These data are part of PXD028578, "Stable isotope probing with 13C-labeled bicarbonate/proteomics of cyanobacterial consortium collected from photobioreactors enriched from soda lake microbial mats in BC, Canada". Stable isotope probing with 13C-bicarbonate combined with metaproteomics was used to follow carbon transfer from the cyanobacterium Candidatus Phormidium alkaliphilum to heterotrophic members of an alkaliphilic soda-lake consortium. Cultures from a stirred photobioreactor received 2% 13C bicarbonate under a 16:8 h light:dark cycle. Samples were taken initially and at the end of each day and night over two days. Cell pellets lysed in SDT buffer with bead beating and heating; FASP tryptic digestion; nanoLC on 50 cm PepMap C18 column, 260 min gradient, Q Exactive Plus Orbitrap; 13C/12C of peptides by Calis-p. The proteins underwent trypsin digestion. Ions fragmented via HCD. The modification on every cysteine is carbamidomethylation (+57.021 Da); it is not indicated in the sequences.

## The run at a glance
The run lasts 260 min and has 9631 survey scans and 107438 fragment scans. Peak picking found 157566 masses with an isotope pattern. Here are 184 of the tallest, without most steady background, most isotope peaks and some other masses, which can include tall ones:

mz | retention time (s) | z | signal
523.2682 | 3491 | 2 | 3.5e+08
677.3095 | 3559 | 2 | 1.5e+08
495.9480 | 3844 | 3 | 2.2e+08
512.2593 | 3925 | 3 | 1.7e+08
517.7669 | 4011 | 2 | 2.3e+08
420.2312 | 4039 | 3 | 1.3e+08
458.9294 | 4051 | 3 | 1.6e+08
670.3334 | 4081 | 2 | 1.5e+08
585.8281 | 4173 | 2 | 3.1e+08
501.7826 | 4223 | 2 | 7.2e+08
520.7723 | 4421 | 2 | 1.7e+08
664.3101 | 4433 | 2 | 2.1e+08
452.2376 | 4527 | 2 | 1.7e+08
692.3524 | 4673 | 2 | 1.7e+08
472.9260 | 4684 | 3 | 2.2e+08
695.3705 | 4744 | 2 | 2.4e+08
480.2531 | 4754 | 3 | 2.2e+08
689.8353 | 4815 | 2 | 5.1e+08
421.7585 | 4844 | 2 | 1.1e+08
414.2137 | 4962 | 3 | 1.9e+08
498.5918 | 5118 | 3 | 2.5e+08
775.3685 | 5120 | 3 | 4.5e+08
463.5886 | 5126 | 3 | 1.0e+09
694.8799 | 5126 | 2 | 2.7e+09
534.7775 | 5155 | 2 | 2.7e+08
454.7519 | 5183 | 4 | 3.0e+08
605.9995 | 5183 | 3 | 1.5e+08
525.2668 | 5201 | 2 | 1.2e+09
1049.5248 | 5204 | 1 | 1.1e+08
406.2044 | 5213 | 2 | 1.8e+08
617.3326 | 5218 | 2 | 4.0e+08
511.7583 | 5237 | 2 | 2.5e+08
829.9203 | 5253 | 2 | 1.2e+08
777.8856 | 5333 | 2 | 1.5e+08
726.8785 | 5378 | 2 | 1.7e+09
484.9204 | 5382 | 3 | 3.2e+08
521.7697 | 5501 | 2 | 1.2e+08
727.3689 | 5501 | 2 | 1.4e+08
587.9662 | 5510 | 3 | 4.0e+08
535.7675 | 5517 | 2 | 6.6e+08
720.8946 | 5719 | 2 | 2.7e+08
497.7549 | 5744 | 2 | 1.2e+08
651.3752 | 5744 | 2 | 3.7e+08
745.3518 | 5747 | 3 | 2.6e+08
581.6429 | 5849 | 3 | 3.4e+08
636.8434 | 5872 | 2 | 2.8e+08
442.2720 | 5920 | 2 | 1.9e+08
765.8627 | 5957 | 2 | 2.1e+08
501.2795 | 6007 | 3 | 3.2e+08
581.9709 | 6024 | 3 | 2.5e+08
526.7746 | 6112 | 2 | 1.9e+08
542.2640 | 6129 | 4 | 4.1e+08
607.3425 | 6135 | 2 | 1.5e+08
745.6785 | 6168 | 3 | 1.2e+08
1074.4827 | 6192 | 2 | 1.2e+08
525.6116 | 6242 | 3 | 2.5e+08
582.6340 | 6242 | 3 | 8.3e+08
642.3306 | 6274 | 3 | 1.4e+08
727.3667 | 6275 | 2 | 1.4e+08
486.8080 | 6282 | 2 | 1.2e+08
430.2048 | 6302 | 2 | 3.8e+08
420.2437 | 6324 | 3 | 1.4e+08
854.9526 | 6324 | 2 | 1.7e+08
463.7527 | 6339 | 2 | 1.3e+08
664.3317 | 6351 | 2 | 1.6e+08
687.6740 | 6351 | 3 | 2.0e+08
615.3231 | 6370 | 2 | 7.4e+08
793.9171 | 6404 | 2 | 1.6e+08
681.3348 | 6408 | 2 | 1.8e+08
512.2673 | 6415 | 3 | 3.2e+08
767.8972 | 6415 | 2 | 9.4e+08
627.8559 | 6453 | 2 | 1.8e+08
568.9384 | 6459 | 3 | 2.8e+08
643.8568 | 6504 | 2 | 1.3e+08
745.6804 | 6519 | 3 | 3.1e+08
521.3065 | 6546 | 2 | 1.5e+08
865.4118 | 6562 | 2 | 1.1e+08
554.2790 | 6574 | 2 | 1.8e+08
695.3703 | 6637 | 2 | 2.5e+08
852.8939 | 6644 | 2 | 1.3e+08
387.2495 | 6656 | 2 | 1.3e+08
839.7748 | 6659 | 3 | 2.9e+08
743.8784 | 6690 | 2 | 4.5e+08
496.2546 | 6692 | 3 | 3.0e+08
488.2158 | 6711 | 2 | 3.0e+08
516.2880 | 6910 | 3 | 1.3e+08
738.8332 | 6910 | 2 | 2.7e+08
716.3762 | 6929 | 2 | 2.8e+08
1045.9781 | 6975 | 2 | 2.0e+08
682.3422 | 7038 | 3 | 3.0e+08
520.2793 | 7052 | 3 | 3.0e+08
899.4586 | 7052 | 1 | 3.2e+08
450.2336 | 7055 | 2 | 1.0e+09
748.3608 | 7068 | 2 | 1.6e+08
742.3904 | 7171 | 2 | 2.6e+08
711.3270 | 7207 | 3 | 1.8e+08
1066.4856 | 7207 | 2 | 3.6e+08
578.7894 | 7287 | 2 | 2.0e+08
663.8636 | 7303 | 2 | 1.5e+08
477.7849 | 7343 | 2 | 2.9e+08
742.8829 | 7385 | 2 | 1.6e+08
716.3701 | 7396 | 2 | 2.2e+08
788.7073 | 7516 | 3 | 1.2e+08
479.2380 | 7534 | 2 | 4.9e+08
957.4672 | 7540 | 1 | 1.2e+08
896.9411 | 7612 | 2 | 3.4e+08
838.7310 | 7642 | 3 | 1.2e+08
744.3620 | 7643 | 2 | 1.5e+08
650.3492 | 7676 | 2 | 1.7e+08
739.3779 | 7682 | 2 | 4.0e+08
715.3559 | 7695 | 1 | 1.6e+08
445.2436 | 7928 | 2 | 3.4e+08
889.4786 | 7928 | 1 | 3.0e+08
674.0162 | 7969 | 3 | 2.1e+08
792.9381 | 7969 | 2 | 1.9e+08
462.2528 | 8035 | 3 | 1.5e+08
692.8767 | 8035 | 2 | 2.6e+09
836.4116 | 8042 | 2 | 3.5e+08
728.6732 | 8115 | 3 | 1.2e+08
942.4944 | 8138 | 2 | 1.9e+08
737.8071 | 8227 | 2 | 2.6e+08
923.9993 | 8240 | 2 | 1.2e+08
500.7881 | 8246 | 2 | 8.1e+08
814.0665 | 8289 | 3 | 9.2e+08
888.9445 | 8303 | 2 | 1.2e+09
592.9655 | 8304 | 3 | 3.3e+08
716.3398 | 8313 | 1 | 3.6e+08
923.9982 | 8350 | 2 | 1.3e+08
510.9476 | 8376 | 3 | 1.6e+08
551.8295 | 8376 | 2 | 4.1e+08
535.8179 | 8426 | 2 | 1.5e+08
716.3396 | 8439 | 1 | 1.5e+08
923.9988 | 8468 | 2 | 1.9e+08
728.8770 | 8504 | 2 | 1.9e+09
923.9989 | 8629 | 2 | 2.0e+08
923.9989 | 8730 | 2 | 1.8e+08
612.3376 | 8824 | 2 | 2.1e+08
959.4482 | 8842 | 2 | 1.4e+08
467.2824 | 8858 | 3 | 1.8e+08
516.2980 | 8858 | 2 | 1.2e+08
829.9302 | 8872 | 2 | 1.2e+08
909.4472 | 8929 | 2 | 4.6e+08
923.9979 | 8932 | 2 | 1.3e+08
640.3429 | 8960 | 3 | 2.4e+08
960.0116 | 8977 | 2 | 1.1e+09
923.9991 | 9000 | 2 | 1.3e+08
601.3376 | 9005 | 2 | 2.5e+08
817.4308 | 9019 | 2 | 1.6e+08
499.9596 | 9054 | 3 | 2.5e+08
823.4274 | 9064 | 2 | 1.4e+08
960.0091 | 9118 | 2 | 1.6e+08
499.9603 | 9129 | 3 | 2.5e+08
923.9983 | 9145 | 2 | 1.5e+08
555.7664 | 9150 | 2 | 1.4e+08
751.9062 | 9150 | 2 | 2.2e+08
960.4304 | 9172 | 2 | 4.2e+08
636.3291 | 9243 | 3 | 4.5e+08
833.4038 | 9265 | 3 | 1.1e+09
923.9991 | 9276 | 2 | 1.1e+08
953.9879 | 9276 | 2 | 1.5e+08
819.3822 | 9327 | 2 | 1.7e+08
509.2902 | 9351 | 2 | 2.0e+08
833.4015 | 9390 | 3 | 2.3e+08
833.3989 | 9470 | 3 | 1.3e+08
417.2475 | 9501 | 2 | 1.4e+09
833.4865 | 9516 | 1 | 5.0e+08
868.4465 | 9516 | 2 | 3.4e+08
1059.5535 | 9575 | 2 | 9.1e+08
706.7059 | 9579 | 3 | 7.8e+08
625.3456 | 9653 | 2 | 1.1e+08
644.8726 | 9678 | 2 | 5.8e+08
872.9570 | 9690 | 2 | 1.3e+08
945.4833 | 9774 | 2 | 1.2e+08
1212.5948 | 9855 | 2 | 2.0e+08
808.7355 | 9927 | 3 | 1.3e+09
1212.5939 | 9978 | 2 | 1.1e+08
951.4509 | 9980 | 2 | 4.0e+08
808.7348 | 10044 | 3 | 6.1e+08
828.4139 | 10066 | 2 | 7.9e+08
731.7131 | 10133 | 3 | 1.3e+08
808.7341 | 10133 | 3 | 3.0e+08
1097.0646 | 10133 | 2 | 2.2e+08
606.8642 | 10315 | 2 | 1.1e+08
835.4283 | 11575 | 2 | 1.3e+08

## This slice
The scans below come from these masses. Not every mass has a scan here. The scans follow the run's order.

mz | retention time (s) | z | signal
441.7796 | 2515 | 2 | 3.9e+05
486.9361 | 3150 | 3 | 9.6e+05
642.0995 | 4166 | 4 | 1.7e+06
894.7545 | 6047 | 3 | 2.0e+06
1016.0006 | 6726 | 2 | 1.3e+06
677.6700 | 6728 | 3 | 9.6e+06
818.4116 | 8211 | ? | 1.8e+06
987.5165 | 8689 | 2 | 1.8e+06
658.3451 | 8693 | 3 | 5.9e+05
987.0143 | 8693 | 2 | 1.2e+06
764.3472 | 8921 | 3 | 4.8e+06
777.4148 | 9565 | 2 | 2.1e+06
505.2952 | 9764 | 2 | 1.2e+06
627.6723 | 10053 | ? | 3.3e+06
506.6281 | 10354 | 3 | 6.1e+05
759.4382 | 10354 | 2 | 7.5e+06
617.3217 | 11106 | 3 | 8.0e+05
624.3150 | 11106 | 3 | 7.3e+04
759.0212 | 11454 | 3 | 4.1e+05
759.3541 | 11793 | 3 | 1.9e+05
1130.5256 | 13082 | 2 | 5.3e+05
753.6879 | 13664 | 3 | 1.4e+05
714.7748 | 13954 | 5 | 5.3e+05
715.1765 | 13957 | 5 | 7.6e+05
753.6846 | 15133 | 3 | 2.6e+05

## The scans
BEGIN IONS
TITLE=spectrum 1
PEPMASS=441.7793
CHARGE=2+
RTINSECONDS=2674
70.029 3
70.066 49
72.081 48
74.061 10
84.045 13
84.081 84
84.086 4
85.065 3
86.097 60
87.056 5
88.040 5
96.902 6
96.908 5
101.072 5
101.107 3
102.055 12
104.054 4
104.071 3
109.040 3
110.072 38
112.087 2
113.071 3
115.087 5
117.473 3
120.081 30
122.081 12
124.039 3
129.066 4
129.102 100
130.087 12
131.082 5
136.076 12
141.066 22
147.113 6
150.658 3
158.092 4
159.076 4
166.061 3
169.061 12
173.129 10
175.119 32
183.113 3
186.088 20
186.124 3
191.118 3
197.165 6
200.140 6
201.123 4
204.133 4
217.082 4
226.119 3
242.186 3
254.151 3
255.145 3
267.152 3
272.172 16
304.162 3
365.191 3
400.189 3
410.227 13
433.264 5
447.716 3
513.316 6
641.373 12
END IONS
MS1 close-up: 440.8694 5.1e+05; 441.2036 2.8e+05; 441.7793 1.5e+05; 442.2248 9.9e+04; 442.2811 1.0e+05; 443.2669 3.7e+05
Peak annotations: immonium K-NH3 (84.081); immonium L/I (86.097); immonium P (70.066); y1 (175.119); y2 (272.172); immonium Q-NH3 (84.045); y5 (641.373); y4 (513.316); immonium Q (101.072); prec-NH3 2+ (433.264); y1-NH3 (158.092); a1 (101.107); y2-NH3 (255.145); b2 (242.186); immonium R-NH3 (112.087)
Possible sequences:
- KLQQLPR: 85%
- KIQQLPR: 10%
The sequence fits with Ile and with Leu.

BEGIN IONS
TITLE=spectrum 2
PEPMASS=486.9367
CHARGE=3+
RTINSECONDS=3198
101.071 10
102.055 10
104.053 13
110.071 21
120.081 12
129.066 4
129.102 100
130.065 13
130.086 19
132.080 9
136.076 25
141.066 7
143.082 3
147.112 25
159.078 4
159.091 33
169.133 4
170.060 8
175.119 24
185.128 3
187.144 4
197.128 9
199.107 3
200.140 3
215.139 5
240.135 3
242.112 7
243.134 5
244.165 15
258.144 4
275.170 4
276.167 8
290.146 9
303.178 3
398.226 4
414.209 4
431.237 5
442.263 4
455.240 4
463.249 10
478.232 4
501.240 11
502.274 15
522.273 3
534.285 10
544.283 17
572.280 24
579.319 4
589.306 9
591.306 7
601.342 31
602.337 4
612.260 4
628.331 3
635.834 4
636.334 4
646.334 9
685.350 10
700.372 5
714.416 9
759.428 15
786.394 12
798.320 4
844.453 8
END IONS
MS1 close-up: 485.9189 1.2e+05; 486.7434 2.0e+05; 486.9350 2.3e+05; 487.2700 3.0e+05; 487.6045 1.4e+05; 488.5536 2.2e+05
Peak annotations: y1-H2O (129.102); y1 (147.112); b6 (572.280); y1-NH3 (130.086); a6 (544.283); y6 (759.428); b5 (501.240); immonium E (102.055); immonium Q (101.071); y5 (646.334); b7 (700.372); b8-H2O 2+ (398.226); b4 (414.209); y2 (275.170); y2-NH3 (258.144); y5-H2O (628.331)
Possible sequences:
- RDAASAKLEELQK: 99%

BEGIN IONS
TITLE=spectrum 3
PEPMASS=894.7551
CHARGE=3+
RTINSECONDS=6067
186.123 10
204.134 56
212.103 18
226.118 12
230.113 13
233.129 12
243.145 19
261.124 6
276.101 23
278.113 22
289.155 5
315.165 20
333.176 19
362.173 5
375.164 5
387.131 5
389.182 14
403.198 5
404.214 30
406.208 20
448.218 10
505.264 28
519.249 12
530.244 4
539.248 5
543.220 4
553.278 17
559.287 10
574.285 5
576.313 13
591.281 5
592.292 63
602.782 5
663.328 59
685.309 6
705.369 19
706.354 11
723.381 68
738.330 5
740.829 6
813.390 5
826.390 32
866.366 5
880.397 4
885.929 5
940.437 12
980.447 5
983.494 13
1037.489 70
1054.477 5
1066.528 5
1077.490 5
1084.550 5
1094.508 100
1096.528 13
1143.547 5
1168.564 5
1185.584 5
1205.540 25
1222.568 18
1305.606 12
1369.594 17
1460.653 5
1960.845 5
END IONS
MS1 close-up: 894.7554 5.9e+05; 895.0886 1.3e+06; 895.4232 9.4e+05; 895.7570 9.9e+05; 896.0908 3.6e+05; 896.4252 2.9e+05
Peak annotations: y11 (1094.508); y10 (1037.489); b6 (723.381); y6 (592.292); y7 (663.328); y2 (204.134); y8 (826.390); y4 (404.214); y5 (505.264); y12-NH3 (1205.540); internal QM[Oxidation] (276.101); internal YN (278.113); internal YNK (406.208); y3-H2O (315.165); b6-H2O (705.369); y3 (333.176); internal NK (243.145); y12 (1222.568); internal PN (212.103); y13 (1369.594); internal YNKF (553.278); internal TQ (230.113); b8 (983.494); b5 (576.313); y10 2+ (519.249); y9 (940.437); y13-CH4SO (1305.606); internal PY-CO (233.129); b6-NH3 (706.354); b4 (448.218); b5-NH3 (559.287); y2-H2O (186.123); internal PY (261.124); y14-NH3 2+ (740.829); y13 2+ (685.309); b9 (1084.550); y12-H2O 2+ (602.782); internal PYTTQ (591.281); internal PYT (362.173); y18 2+ (980.447); b10 (1185.584); y6-H2O (574.285); y11-NH3 (1077.490); b10-NH3 (1168.564); b9-H2O (1066.528); internal PNY (375.164); y11-NH3 2+ (539.248)
Possible sequences:
- AVYNKFPYTTQM[Oxidation]QGPNYASTAEGK: 99%

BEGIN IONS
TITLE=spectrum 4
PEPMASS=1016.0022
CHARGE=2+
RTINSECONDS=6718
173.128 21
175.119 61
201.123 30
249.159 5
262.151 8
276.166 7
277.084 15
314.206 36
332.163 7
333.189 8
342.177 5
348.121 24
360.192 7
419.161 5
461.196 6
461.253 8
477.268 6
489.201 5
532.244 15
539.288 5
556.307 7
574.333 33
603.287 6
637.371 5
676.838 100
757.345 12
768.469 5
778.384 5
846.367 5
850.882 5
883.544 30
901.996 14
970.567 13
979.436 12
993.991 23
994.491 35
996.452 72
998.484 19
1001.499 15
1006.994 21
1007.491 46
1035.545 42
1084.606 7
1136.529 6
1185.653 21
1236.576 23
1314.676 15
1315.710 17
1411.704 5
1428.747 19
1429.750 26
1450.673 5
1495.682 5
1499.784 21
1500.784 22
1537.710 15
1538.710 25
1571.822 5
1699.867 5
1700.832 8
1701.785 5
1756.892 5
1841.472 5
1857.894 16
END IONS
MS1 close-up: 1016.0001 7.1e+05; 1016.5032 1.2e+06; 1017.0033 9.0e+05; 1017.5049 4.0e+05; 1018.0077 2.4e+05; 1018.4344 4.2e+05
Peak annotations: y12 2+ (676.838); y9 (996.452); y1 (175.119); prec-NH3 2+ (1007.491); b9 (1035.545); b3 (314.206); b2 (201.123); y14-NH3 iso1 (1538.710); y11-NH3 (1236.576); prec-H2O 2+ (1006.994); a2 (173.128); y14-NH3 (1537.710); y9-NH3 (979.436); y2 (276.166); b4 (477.268); y15-NH3 2+ (850.882); y13-NH3 (1450.673)
Possible sequences:
- SLLYSDVTRPGGNMYTTR: 90%

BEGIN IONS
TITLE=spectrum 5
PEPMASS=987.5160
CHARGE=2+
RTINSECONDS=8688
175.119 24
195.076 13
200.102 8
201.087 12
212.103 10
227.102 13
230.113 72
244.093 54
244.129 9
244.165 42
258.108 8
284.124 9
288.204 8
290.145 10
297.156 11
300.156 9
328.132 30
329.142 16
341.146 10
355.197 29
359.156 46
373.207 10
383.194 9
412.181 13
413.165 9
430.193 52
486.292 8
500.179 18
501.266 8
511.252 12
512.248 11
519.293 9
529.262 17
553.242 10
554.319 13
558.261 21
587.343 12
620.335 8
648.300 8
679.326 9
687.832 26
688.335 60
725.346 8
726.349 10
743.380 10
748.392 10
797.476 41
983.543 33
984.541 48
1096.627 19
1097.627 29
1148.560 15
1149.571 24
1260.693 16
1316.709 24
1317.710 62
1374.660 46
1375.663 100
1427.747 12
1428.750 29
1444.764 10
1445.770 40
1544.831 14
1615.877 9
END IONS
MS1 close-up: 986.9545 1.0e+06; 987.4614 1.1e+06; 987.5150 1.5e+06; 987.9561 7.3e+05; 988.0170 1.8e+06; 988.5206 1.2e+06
Peak annotations: b2 (230.113); y12 iso1 (1317.710); b4 (430.193); y9 iso1 (984.541); b3 (359.156); y2 (244.165); y7 (797.476); y13 iso1 (1445.770); y9 (983.543); y13-NH3 iso1 (1428.750); y10 iso1 (1097.627); y3-H2O (355.197); y12 (1316.709); y10 (1096.627); b5 (529.262); b4-H2O (412.181); internal PLTIE (554.319); b5-H2O (511.252); y13-NH3 (1427.747); y5 (587.343); y3 (373.207); y13 (1444.764); b2-H2O (212.103); b3-H2O (341.146); b4-NH3 (413.165); internal GEP (284.124); internal EAV (300.156); y4 (486.292); a5 (501.266)
Possible sequences:
- TQEAVQGYIGEPLTIEPK isolated at M+1: 90%
- TQEAVQ[Deamidated]GYIGEPLTIEPK: 5%
A deamidated peptide is hard to tell from a heavier isotope of the unmodified one.

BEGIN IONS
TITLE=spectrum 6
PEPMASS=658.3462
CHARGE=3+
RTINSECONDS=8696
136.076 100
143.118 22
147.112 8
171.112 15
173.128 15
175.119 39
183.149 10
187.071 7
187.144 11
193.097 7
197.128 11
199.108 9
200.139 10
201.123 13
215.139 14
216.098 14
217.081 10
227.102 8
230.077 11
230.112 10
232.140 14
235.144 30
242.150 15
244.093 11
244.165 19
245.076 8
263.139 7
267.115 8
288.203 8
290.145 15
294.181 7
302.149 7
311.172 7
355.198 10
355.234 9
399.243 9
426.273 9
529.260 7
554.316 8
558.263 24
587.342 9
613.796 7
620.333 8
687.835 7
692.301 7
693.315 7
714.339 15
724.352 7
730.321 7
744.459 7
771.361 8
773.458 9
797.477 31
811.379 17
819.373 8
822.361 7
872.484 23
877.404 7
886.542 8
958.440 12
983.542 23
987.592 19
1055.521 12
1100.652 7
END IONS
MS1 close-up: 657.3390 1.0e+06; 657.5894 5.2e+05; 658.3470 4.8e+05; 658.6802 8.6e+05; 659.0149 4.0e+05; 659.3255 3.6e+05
Peak annotations: immonium Y (136.076); y7 (797.477); y9 (983.542); y2 (244.165); b7 (714.339); y3-H2O (355.198); b2 (230.112); y5 (587.342); y7 2+ (399.243); internal PLTIE (554.316); y1 (147.112); b8 (877.404); b5 (529.260)
Possible sequences:
- TQEAVQGYIGEPLTIEPK: 99%

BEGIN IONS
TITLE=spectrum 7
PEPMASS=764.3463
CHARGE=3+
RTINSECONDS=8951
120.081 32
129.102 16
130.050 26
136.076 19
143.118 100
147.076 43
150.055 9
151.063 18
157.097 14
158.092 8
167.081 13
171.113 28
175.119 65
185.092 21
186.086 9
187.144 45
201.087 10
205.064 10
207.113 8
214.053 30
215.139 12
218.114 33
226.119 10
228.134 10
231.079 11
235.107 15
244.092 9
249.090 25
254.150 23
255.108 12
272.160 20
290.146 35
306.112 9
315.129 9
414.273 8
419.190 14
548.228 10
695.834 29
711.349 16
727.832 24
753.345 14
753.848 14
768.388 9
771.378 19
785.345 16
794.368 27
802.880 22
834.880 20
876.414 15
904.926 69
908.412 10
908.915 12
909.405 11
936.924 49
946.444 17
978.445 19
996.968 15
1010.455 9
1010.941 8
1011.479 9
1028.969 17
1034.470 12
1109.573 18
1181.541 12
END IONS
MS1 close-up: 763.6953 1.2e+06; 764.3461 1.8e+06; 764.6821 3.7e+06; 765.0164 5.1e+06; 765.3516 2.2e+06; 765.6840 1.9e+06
Peak annotations: a2 (143.118); y1 (175.119); b16 2+ (936.924); y2 (290.146); immonium F (120.081); y11-CH4SO 2+ (695.834); b2 (171.113); y6 (794.368); y11 2+ (727.832); b3-H2O (254.150); y13-CH4SO 2+ (802.880); b3 (272.160); y13 2+ (834.880); y12 2+ (785.345); y14-CH4SO 2+ (876.414); y12-CH4SO 2+ iso1 (753.848); y12-CH4SO 2+ (753.345); internal GFVD (419.190); y14 2+ iso1 (908.915); y4 (548.228); y14 2+ (908.412); internal TM[Oxidation]G (306.112); y1-NH3 (158.092)
Possible sequences:
- GITM[Oxidation]GFVDLM[Oxidation]REDFVEEDR: 98%

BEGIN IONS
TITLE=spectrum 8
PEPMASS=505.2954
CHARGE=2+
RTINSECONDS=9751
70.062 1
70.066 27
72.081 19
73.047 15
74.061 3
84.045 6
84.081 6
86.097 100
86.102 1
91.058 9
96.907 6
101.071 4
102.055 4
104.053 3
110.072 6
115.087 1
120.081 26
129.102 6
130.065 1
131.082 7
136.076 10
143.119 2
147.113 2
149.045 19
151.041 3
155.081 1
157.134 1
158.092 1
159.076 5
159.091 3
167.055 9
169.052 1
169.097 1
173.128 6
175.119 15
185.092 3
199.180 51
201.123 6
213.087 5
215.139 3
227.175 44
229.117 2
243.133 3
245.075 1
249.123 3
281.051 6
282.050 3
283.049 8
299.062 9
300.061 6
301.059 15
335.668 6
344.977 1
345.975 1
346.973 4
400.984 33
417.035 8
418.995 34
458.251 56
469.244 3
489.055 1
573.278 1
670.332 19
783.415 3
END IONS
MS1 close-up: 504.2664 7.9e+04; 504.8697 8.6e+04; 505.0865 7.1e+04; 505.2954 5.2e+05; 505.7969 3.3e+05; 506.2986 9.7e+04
Peak annotations: immonium L/I (86.097); y3 (458.251); a2 (199.180); b2 (227.175); immonium P (70.066); y5 (670.332); y1 (175.119); y5 2+ (335.668); internal PD (213.087); y6 (783.415); internal PD-CO (185.092); immonium W (159.091); y1-NH3 (158.092); y4 (573.278)
Possible sequences:
- LLLPDPWR: 95%

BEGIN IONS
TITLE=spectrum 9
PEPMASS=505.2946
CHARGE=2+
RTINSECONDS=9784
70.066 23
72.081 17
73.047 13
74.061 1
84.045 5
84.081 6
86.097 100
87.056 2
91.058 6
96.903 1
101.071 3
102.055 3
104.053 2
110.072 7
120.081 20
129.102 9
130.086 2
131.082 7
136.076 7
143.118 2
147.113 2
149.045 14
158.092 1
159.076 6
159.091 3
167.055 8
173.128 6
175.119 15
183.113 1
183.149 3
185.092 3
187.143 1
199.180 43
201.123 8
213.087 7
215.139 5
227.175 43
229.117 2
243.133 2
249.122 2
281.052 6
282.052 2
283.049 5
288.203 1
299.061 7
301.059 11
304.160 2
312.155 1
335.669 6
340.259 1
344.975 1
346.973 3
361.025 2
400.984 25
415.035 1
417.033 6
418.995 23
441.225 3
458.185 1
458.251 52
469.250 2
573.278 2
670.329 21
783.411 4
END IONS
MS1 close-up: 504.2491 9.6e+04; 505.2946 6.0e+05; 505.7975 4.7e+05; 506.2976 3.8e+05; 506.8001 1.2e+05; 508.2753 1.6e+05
Same precursor as scan 8. The peaks in common include that scan's b2, y1, y3, y4, y5, y5 2+ and y6.
Peak annotations: immonium L/I (86.097); y3 (458.251); a2 (199.180); b2 (227.175); immonium P (70.066); y5 (670.329); y1 (175.119); internal PD (213.087); y5 2+ (335.669); y6 (783.411); y3-NH3 (441.225); immonium W (159.091); internal PD-CO (185.092); y4 (573.278); y1-NH3 (158.092); b3 (340.259)
Possible sequences:
- LLLPDPWR: 98%

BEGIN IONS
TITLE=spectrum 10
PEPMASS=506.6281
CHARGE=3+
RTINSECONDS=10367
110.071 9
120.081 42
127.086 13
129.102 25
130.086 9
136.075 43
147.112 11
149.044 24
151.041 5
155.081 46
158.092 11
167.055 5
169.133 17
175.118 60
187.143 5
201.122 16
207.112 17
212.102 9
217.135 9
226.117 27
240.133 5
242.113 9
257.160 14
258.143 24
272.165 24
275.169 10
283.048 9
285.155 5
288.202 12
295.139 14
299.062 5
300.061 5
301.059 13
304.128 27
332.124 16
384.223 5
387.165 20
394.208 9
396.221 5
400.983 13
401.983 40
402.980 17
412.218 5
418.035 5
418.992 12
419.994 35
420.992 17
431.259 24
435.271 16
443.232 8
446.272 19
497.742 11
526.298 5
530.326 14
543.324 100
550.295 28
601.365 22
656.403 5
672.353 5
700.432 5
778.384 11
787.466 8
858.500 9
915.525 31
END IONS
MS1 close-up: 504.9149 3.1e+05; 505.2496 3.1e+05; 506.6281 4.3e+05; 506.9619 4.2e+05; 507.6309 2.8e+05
Peak annotations: y5 (543.324); y1 (175.118); immonium F (120.081); y9 (915.525); y5 2+ (272.165); y4 (446.272); y2 (288.202); y1-NH3 (158.092); b2-H2O (212.102); y5-NH3 (526.298); y6 (656.403)
Possible sequences:
- QTLLFSATLPSAIR: 90%

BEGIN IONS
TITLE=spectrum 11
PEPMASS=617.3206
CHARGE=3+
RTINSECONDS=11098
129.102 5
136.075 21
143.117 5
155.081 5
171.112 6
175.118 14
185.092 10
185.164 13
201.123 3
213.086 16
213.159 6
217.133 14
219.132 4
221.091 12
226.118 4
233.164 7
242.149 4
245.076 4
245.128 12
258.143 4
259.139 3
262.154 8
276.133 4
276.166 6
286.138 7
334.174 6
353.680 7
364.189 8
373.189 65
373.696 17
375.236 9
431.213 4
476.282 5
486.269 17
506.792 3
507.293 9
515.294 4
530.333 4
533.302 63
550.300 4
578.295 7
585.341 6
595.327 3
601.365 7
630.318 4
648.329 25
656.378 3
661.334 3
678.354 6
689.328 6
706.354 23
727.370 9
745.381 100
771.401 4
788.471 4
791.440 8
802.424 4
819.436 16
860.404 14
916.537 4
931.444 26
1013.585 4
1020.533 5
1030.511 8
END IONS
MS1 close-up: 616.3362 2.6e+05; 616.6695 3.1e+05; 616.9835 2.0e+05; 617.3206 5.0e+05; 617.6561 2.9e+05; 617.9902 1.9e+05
Peak annotations: y7 (745.381); y5 (533.302); y9 (931.444); y6 (648.329); b6 (706.354); immonium Y (136.075); internal LPFQ (486.269); internal DP (213.086); b7 (819.436); y1 (175.118); internal PF-CO (217.133); y8 (860.404); internal LV-CO (185.164); b2 (221.091); internal PF (245.128); internal DP-CO (185.092); y7-H2O (727.370); y3 (375.236); a7 (791.440); y10 (1030.511); y7-H2O 2+ (364.189); b5 (578.295); internal VAD (286.138); internal GL (171.112); b3 (334.174); a6 (678.354); internal LV (213.159); b6-NH3 (689.328); internal PFQLV (585.341); y2 (276.166); internal GL-CO (143.117); y4 (476.282); internal FQ (276.133); y5-H2O (515.294); a5 (550.300); internal QL (242.149); y6-H2O (630.318); internal GTV (258.143); internal PFQLVA (656.378); y2-NH3 (259.139); internal TV (201.123)
Possible sequences:
- YGLPFQLVADPDGTVTR isolated at M+1: 99%

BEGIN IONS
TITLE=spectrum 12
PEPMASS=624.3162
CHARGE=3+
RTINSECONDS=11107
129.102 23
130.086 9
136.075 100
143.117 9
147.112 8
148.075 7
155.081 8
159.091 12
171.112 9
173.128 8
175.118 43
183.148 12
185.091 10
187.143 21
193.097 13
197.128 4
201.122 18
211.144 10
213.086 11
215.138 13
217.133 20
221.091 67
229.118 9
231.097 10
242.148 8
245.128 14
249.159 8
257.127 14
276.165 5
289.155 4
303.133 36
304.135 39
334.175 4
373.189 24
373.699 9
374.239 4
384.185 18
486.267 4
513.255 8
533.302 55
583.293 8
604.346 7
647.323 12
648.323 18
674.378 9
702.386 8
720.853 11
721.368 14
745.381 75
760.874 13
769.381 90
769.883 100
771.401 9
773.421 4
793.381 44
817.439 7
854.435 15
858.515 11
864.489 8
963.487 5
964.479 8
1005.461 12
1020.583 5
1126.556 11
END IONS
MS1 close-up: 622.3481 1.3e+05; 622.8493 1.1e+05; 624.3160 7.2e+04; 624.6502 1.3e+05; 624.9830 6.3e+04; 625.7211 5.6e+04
Peak annotations: immonium Y (136.075); y14 2+ iso1 (769.883); y14 2+ (769.381); y7 (745.381); b2 (221.091); y5 (533.302); y1 (175.118); internal PF-CO (217.133); internal TV (201.122); y6 (648.323); y16 2+ (854.435); internal PF (245.128); y14-NH3 2+ (760.874); a2 (193.097); internal LP-CO (183.148); y12 2+ (647.323); y13 2+ (720.853); b10 (1126.556); internal PD (213.086); internal PD-CO (185.091); internal LP (211.144); internal GL (171.112); internal GL-CO (143.117); y11 2+ (583.293); y14 3+ (513.255); internal QL (242.148); internal TV-CO (173.128); y2 (276.165); internal LPFQ (486.267); b3 (334.175)
Possible sequences:
- YGLPFQLVADPDGTVTR, carrying a sodium ion in place of a proton (+21.982 Da) at an undetermined site: 90%

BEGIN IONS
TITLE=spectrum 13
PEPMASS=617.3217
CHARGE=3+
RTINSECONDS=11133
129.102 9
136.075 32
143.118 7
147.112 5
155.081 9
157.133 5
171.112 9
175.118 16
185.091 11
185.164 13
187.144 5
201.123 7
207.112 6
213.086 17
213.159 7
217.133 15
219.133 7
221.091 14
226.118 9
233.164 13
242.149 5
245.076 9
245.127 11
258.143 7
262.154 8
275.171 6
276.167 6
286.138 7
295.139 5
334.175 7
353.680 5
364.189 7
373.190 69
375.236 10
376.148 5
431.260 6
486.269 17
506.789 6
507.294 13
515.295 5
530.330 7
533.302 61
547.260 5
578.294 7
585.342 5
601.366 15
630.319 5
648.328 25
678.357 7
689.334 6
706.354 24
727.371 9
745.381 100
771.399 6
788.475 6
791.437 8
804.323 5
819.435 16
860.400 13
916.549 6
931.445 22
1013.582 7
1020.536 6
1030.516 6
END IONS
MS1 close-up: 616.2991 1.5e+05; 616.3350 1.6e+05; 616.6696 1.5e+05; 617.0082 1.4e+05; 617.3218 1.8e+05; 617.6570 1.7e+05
Peak annotations: y7 (745.381); y5 (533.302); immonium Y (136.075); y6 (648.328); b6 (706.354); y9 (931.445); internal LPFQ (486.269); internal DP (213.086); y1 (175.118); b7 (819.435); internal PF-CO (217.133); b2 (221.091); y8 (860.400); internal LV-CO (185.164); internal DP-CO (185.091); internal PF (245.127); y3 (375.236); internal GL (171.112); y7-H2O (727.371); a7 (791.437); b3 (334.175); internal LV (213.159); internal TV (201.123); internal GTV (258.143); internal GL-CO (143.118); internal VAD (286.138); a6 (678.357); y7-H2O 2+ (364.189); b5 (578.294); y10 (1030.516); y2 (276.167); y5-H2O (515.295); internal QL (242.149); y6-H2O (630.319)
Possible sequences:
- YGLPFQLVADPDGTVTR isolated at M+1: 99%

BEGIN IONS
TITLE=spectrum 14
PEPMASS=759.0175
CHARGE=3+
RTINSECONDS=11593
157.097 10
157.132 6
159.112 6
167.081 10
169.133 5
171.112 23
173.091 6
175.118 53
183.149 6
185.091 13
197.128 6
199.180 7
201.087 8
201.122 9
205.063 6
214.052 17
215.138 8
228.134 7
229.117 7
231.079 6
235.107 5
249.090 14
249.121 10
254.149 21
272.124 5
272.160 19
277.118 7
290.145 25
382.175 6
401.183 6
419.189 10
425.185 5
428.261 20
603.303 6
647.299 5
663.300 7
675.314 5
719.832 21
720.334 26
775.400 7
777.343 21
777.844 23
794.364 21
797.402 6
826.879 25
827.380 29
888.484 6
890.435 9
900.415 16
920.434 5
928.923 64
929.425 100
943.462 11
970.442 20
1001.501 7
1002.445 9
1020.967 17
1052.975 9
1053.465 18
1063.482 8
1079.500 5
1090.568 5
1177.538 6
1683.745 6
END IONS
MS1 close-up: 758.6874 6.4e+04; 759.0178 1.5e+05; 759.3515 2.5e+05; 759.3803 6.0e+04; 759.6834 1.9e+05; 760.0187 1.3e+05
Against scan 7, this peptide measures about 15.99 Da lighter. Shared peaks include scan 7's b2, b3, y1, y2 and y6. Shifted by that mass, divided by the ion's charge: scan 7's b16 2+ to 928.923, y11 2+ to 719.832, y12 2+ to 777.343, y13 2+ to 826.879, y14 2+ to 900.415.
Peak annotations: b16 2+ iso1 (929.425); b16 2+ (928.923); y1 (175.118); y13 2+ iso1 (827.380); y11 2+ iso1 (720.334); y2 (290.145); y13 2+ (826.879); b2 (171.112); y12 2+ iso1 (777.844); b3-H2O (254.149); y12 2+ (777.343); y11 2+ (719.832); y6 (794.364); y16-CH4SO 2+ (970.442); b3 (272.160); y17-CH4SO 2+ (1020.967); y14 2+ (900.415); internal TM[Oxidation] (249.090); b4 (419.189); y16 2+ (1002.445); internal DL-CO (201.122); y17 2+ (1052.975); b10-H2O (1063.482); internal IT (215.138); internal DL (229.117); internal IT-H2O (197.128); internal M[Oxidation]G (205.063); b4-H2O (401.183); internal TM[Oxidation]-H2O (231.079); y5 (647.299); b12-NH3 2+ (675.314)
Possible sequences:
- GITM[Oxidation]GFVDLMREDFVEEDR: 99%

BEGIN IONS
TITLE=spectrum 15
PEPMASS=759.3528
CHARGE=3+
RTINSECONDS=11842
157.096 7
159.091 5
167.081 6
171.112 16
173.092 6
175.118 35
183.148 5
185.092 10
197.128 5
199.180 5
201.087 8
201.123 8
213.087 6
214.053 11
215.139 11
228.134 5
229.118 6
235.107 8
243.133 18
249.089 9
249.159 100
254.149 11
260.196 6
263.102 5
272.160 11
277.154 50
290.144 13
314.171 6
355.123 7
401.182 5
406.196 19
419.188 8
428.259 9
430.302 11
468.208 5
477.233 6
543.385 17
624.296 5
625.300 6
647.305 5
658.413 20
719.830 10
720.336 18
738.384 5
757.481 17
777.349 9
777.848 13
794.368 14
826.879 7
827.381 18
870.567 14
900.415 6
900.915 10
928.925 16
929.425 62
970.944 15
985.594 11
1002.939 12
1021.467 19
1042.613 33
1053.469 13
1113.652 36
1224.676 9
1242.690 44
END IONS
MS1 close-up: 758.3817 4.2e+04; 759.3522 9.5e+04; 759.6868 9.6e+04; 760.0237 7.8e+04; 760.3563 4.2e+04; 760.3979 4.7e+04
Peak annotations: b16 2+ iso1 (929.425); y1 (175.118); y11 2+ iso1 (720.336); y13 2+ iso1 (827.381); b16 2+ (928.925); b2 (171.112); y6 (794.368); y12 2+ iso1 (777.848); y2 (290.144); b3-H2O (254.149); b3 (272.160); y14 2+ iso1 (900.915); y11 2+ (719.830); y12 2+ (777.349); b4 (419.188); y13 2+ (826.879); y14 2+ (900.415); y5 (647.305); b4-H2O (401.182)
Possible sequences:
- GITM[Oxidation]GFVDLMREDFVEEDR isolated at M+1: 99%

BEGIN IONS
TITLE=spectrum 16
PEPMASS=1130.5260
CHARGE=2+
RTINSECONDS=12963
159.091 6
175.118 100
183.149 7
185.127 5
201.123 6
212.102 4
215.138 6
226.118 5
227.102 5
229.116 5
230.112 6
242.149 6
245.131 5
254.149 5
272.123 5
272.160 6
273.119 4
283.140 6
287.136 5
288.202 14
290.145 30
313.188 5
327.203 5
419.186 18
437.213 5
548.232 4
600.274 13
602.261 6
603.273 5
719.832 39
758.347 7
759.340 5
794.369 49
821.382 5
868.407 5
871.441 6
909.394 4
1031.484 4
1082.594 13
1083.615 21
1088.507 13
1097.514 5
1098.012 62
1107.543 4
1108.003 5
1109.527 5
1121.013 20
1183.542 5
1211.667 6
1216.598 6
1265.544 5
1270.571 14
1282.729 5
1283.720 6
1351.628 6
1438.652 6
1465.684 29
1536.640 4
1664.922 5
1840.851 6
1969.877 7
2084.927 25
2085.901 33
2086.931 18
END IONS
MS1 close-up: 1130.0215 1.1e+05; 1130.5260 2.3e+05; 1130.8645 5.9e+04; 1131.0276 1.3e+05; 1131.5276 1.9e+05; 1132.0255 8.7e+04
Peak annotations: y1 (175.118); y6 (794.369); y11 2+ (719.832); y2 (290.145); b13 (1465.684); b18 (2084.927); prec-H2O 2+ (1121.013); y3 (419.186); b17 (1969.877); internal DL-CO (201.123); b16 (1840.851); b3 (272.160); y11 (1438.652); internal IT (215.138); internal DL (229.116); b8 (821.382); internal LM (245.131); b3-H2O (254.149); y12-NH3 (1536.640); y7 (909.394); y4 (548.232); y2-NH3 (273.119)
Possible sequences:
- GITMGFVDLMREDFVEEDR isolated at M+1: 90%

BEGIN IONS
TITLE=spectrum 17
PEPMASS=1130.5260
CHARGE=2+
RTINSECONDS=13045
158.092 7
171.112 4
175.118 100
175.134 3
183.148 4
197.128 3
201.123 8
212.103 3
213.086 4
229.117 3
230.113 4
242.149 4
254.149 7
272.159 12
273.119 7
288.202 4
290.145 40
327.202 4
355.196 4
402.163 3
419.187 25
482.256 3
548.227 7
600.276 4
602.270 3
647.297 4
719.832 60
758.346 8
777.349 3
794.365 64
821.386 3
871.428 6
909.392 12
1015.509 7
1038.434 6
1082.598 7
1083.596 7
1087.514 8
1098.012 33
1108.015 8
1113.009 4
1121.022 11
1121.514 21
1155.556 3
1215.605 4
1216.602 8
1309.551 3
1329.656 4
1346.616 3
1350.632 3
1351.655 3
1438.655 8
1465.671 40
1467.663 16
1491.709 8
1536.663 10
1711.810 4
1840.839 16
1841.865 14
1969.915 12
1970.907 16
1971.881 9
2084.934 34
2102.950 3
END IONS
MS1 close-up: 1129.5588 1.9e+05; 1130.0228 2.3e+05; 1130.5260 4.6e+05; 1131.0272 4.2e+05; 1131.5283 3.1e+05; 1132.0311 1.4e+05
Peak annotations: y1 (175.118); y6 (794.365); y11 2+ (719.832); y2 (290.145); b13 (1465.671); b18 (2084.934); y3 (419.187); prec-NH3 2+ (1121.514); b16 (1840.839); y7 (909.392); b3 (272.159); prec-H2O 2+ (1121.022); y12-NH3 (1536.663); y11 (1438.655); internal DL-CO (201.123); y2-NH3 (273.119); b3-H2O (254.149); y1-NH3 (158.092); y4 (548.227); y8 (1038.434); y5 (647.297); b15 (1711.810); b2 (171.112); b8 (821.386); y12 2+ (777.349); internal DL (229.117); y3-NH3 (402.163)
Possible sequences:
- GITMGFVDLMREDFVEEDR isolated at M+1: 99%

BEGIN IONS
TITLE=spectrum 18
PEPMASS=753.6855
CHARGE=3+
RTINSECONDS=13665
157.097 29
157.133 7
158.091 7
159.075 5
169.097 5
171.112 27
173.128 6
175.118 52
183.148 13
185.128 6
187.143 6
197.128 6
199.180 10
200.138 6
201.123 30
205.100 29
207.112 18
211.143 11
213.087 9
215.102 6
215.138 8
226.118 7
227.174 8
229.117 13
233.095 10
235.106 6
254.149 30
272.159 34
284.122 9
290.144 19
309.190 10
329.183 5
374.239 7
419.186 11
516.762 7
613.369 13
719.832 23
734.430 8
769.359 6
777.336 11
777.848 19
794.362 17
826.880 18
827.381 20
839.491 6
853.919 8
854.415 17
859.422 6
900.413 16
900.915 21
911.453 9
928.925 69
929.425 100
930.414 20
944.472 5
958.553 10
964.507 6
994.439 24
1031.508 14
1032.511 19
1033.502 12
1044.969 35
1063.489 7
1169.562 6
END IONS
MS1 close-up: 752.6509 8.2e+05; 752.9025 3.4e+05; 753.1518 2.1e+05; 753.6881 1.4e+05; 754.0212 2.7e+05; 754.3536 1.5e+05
Against scan 14, this peptide measures about 16.00 Da lighter. The peaks in common include that scan's b2, b3, y1, y2, y6, y11 2+, y13 2+ and y14 2+. Shifted by that mass, divided by the ion's charge: that scan's y16 2+ to 994.439, y17 2+ to 1044.969.
Peak annotations: y15 2+ iso1 (929.425); y15 2+ (928.925); y1 (175.118); y17 2+ (1044.969); b3 (272.159); b3-H2O (254.149); b2 (171.112); y16 2+ (994.439); y11 2+ (719.832); y14 2+ iso1 (900.915); y13 2+ iso1 (827.381); y2 (290.144); y13 2+ (826.880); y6 (794.362); y14 2+ (900.413); y3 (419.186); y1-NH3 (158.091)
Possible sequences:
- GITMGFVDLMREDFVEEDR: 99%

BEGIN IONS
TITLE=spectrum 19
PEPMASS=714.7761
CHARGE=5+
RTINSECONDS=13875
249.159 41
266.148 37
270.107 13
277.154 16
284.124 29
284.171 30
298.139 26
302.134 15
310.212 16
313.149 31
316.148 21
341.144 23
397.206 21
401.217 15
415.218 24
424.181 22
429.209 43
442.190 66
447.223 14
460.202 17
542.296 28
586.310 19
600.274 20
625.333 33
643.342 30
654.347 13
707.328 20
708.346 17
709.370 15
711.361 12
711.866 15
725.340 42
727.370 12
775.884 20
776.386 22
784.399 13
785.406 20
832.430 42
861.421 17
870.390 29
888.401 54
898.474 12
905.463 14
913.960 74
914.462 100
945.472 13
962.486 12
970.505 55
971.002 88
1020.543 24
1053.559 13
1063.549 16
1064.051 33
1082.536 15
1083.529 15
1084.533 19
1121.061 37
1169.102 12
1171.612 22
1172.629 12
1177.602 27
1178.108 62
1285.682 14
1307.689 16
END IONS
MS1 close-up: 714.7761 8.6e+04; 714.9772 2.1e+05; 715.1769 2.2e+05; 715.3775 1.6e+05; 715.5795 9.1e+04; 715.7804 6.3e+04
Peak annotations: y14 2+ (914.462); y15 2+ (971.002); b5-H2O (442.190); y19 2+ (1178.108); b9 (888.401); internal PPAY (429.209); b8 (725.340); internal YI-CO (249.159); internal PPA (266.148); y17 2+ (1064.051); y2 (284.171); internal PPAYIT (643.342); b9-H2O (870.390); internal PPAYI (542.296); y16 2+ (1020.543); b4-H2O (341.144); y12 2+ (776.386); internal LDS (316.148); b8-H2O (707.328); b11-H2O (1084.533); b5 (460.202); y10 (1307.689); internal YI (277.154); internal DSV (302.134); y11 2+ (711.866); y14-H2O 2+ (905.463); y10 2+ (654.347); b3-H2O (270.107); prec-NH3 5+ (711.361); y15-NH3 2+ (962.486); y19-H2O 2+ (1169.102)
Possible sequences:
- ETGATPPAYITILDSVIYLEN[Deamidated]PKHYEKQLHK: 70%
- ETGATPPAYITILDSVIYLENPKHYEKQ[Deamidated]LHK: 15%
Localization is not certain.

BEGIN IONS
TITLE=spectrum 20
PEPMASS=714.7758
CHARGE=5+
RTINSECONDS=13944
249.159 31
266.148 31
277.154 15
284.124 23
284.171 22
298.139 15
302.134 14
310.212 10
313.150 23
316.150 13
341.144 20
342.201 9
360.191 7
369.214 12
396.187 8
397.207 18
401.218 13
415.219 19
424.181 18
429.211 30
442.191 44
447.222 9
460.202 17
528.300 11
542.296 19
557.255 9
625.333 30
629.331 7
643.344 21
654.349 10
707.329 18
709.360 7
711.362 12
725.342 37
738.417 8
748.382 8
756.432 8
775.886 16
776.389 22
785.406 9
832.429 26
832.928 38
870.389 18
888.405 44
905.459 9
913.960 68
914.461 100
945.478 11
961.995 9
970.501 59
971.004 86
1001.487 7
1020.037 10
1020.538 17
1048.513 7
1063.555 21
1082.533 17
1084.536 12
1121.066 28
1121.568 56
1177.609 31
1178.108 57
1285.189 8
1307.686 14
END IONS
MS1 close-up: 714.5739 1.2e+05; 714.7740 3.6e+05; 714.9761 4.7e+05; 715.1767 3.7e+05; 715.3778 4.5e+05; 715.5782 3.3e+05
Peak annotations: y14 2+ (914.461); y15 2+ (971.004); y19 2+ (1178.108); y18 2+ (1121.568); b9 (888.405); b5-H2O (442.191); y13 2+ (832.928); b8 (725.342); internal YI-CO (249.159); internal PPA (266.148); internal PPAY (429.211); internal DSV-H2O (284.124); y12 2+ (776.389); y2 (284.171); internal PPAYIT (643.344); b4-H2O (341.144); internal LDSV (415.219); internal PPAYI (542.296); b8-H2O (707.329); b9-H2O (870.389); y16 2+ (1020.538); b5 (460.202); internal LDS-H2O (298.139); internal YI (277.154); y10 (1307.686); internal DSV (302.134); internal LDS (316.150); prec-NH3 5+ (711.362); b11-H2O (1084.536); y10 2+ (654.349); internal ILD (342.201); y14-H2O 2+ (905.459); b6 (557.255); y15-H2O 2+ (961.995); y21 2+ (1285.189); b10 (1001.487)
Possible sequences:
- ETGATPPAYITILDSVIYLEN[Deamidated]PKHYEKQLHK: 65%
- ETGATPPAYITILDSVIYLENPKHYEKQ[Deamidated]LHK: 10%
Localization is not certain.

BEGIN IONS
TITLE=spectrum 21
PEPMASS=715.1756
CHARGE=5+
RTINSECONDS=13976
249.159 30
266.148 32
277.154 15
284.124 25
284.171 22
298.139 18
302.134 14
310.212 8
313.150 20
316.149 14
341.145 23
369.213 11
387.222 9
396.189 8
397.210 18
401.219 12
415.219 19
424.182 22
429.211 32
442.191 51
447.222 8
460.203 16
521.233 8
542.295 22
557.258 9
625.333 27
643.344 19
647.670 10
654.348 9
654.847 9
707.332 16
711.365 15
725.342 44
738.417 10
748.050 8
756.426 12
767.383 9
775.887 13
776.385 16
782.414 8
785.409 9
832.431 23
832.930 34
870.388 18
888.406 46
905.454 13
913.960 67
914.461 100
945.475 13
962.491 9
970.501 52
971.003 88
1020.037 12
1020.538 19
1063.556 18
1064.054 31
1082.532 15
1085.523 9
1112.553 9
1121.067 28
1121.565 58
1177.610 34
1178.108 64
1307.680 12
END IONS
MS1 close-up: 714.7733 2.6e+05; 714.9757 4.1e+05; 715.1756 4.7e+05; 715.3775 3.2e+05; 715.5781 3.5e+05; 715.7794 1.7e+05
Peak annotations: y14 2+ (914.461); y15 2+ (971.003); y19 2+ (1178.108); y18 2+ (1121.565); b5-H2O (442.191); b9 (888.406); b8 (725.342); y13 2+ (832.930); internal PPA (266.148); internal PPAY (429.211); y17 2+ (1064.054); internal YI-CO (249.159); internal DSV-H2O (284.124); b4-H2O (341.145); y2 (284.171); internal PPAYI (542.295); y16 2+ (1020.538); b9-H2O (870.388); internal LDS-H2O (298.139); y12 2+ (776.385); b5 (460.203); b8-H2O (707.332); prec-NH3 5+ (711.365); internal YI (277.154); internal LDS (316.149); internal DSV (302.134); y14-H2O 2+ (905.454); y15 3+ (647.670); y10 2+ iso1 (654.847); y15-NH3 2+ (962.491); y12-H2O 2+ (767.383); y10 2+ (654.348); b6 (557.258); y18-H2O 2+ (1112.553); y18 3+ (748.050)
Possible sequences:
- ETGATPPAYITILDSVIYLEN[Deamidated]PKHYEKQLHK isolated at M+2: 45%
- ETGATPPAYITILDSVIYLENPKHYEKQ[Deamidated]LHK isolated at M+2: 45%

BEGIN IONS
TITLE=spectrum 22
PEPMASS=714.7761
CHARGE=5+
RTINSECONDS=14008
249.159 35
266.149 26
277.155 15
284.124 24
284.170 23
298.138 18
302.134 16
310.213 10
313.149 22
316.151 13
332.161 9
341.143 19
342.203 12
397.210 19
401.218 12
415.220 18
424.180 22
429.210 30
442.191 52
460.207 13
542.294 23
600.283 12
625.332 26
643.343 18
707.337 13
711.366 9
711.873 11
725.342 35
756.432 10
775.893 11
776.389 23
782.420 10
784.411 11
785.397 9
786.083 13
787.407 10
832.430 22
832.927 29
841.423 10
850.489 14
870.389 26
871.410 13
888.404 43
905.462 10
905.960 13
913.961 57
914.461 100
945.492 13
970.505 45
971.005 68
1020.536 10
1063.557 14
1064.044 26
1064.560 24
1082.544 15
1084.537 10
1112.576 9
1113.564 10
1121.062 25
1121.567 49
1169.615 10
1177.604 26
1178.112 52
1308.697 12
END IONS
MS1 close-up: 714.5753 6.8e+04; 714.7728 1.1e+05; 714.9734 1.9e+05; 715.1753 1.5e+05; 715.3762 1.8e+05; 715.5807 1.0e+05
Peak annotations: y14 2+ (914.461); y15 2+ (971.005); y19 2+ (1178.112); b5-H2O (442.191); y18 2+ (1121.567); b9 (888.404); b8 (725.342); internal PPAY (429.210); y13 2+ (832.927); y17 2+ (1064.044); internal PPA (266.149); b9-H2O (870.389); y8-H2O (1064.560); y12 2+ (776.389); y2 (284.170); internal PPAYI (542.294); b4-H2O (341.143); internal PPAYIT (643.343); internal DSV (302.134); y8 (1082.544); y7 (945.492); b8-H2O (707.337); b5 (460.207); y14-NH3 2+ (905.960); y11 2+ (711.873); y16 2+ (1020.536); b11-H2O (1084.537); y19-NH3 2+ (1169.615); y14-H2O 2+ (905.462); y18-H2O 2+ (1112.576); prec-NH3 5+ (711.366)
Possible sequences:
- ETGATPPAYITILDSVIYLEN[Deamidated]PKHYEKQLHK: 40%
- ETGATPPAYITILDSVIYLENPKHYEKQ[Deamidated]LHK: 35%
Localization is not certain.

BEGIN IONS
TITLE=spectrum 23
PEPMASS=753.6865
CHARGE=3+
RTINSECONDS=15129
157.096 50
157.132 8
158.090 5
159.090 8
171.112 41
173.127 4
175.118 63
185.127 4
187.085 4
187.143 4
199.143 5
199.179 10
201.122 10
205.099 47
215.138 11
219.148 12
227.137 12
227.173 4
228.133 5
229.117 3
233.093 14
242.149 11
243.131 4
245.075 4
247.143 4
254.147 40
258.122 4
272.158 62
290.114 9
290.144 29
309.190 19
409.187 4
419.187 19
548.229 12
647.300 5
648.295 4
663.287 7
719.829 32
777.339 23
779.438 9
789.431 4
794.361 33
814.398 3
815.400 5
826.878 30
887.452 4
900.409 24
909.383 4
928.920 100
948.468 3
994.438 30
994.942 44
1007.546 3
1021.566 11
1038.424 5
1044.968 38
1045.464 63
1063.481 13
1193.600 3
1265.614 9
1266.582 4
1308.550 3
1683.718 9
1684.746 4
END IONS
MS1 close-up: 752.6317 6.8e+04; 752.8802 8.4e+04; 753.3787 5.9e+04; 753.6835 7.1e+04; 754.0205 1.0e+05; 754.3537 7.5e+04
The same precursor as scan 18, but 24 min later. Shared peaks include that scan's y3, y6, y11 2+, y13 2+, y14 2+, y15 2+, y16 2+ and y17 2+.
Peak annotations: y15 2+ (928.920); y1 (175.118); y17 2+ iso1 (1045.464); b3 (272.158); internal TM-CO (205.099); y16 2+ iso1 (994.942); b2 (171.112); b3-H2O (254.147); y17 2+ (1044.968); y6 (794.361); y11 2+ (719.829); y16 2+ (994.438); y13 2+ (826.878); y2 (290.144); y14 2+ (900.409); y12 2+ (777.339); y3 (419.187); internal TM (233.093); y4 (548.229); internal FV-CO (219.148); internal IT (215.138); internal DL-CO (201.122); internal TMG (290.114); y10 2+ (663.287); y8 (1038.424); y1-NH3 (158.090); y5 (647.300); internal FV (247.143); y7 (909.383); internal IT-CO (187.143); internal ED (245.075); y10-NH3 (1308.550); internal DL (229.117)
Possible sequences:
- GITMGFVDLMREDFVEEDR: 99%

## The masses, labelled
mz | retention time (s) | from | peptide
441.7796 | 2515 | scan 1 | KLQQLPR
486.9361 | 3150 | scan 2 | RDAASAKLEELQK
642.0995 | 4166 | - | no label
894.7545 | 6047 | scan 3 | AVYNKFPYTTQM[Oxidation]QGPNYASTAEGK
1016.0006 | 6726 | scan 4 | SLLYSDVTRPGGNMYTTR
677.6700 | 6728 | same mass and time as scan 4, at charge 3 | SLLYSDVTRPGGNMYTTR
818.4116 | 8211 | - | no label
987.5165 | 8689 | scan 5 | TQEAVQGYIGEPLTIEPK isolated at M+1
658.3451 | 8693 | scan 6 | TQEAVQGYIGEPLTIEPK
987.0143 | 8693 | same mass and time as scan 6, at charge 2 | TQEAVQGYIGEPLTIEPK
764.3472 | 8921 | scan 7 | GITM[Oxidation]GFVDLM[Oxidation]REDFVEEDR
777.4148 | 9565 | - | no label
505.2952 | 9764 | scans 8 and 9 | LLLPDPWR
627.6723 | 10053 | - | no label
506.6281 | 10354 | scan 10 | QTLLFSATLPSAIR
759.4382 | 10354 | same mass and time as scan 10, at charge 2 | QTLLFSATLPSAIR
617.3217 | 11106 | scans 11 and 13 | YGLPFQLVADPDGTVTR isolated at M+1
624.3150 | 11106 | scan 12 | YGLPFQLVADPDGTVTR plus a sodium ion in place of a proton (+21.982 Da), site not determined
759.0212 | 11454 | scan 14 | GITM[Oxidation]GFVDLMREDFVEEDR
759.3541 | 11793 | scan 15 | GITM[Oxidation]GFVDLMREDFVEEDR isolated at M+1
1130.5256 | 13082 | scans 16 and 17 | GITMGFVDLMREDFVEEDR isolated at M+1
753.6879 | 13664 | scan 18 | GITMGFVDLMREDFVEEDR
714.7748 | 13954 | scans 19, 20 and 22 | ETGATPPAYITILDSVIYLEN[Deamidated]PKHYEKQLHK (site uncertain)
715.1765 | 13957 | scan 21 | ETGATPPAYITILDSVIYLEN[Deamidated]PKHYEKQLHK isolated at M+2 (uncertain)
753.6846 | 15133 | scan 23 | GITMGFVDLMREDFVEEDR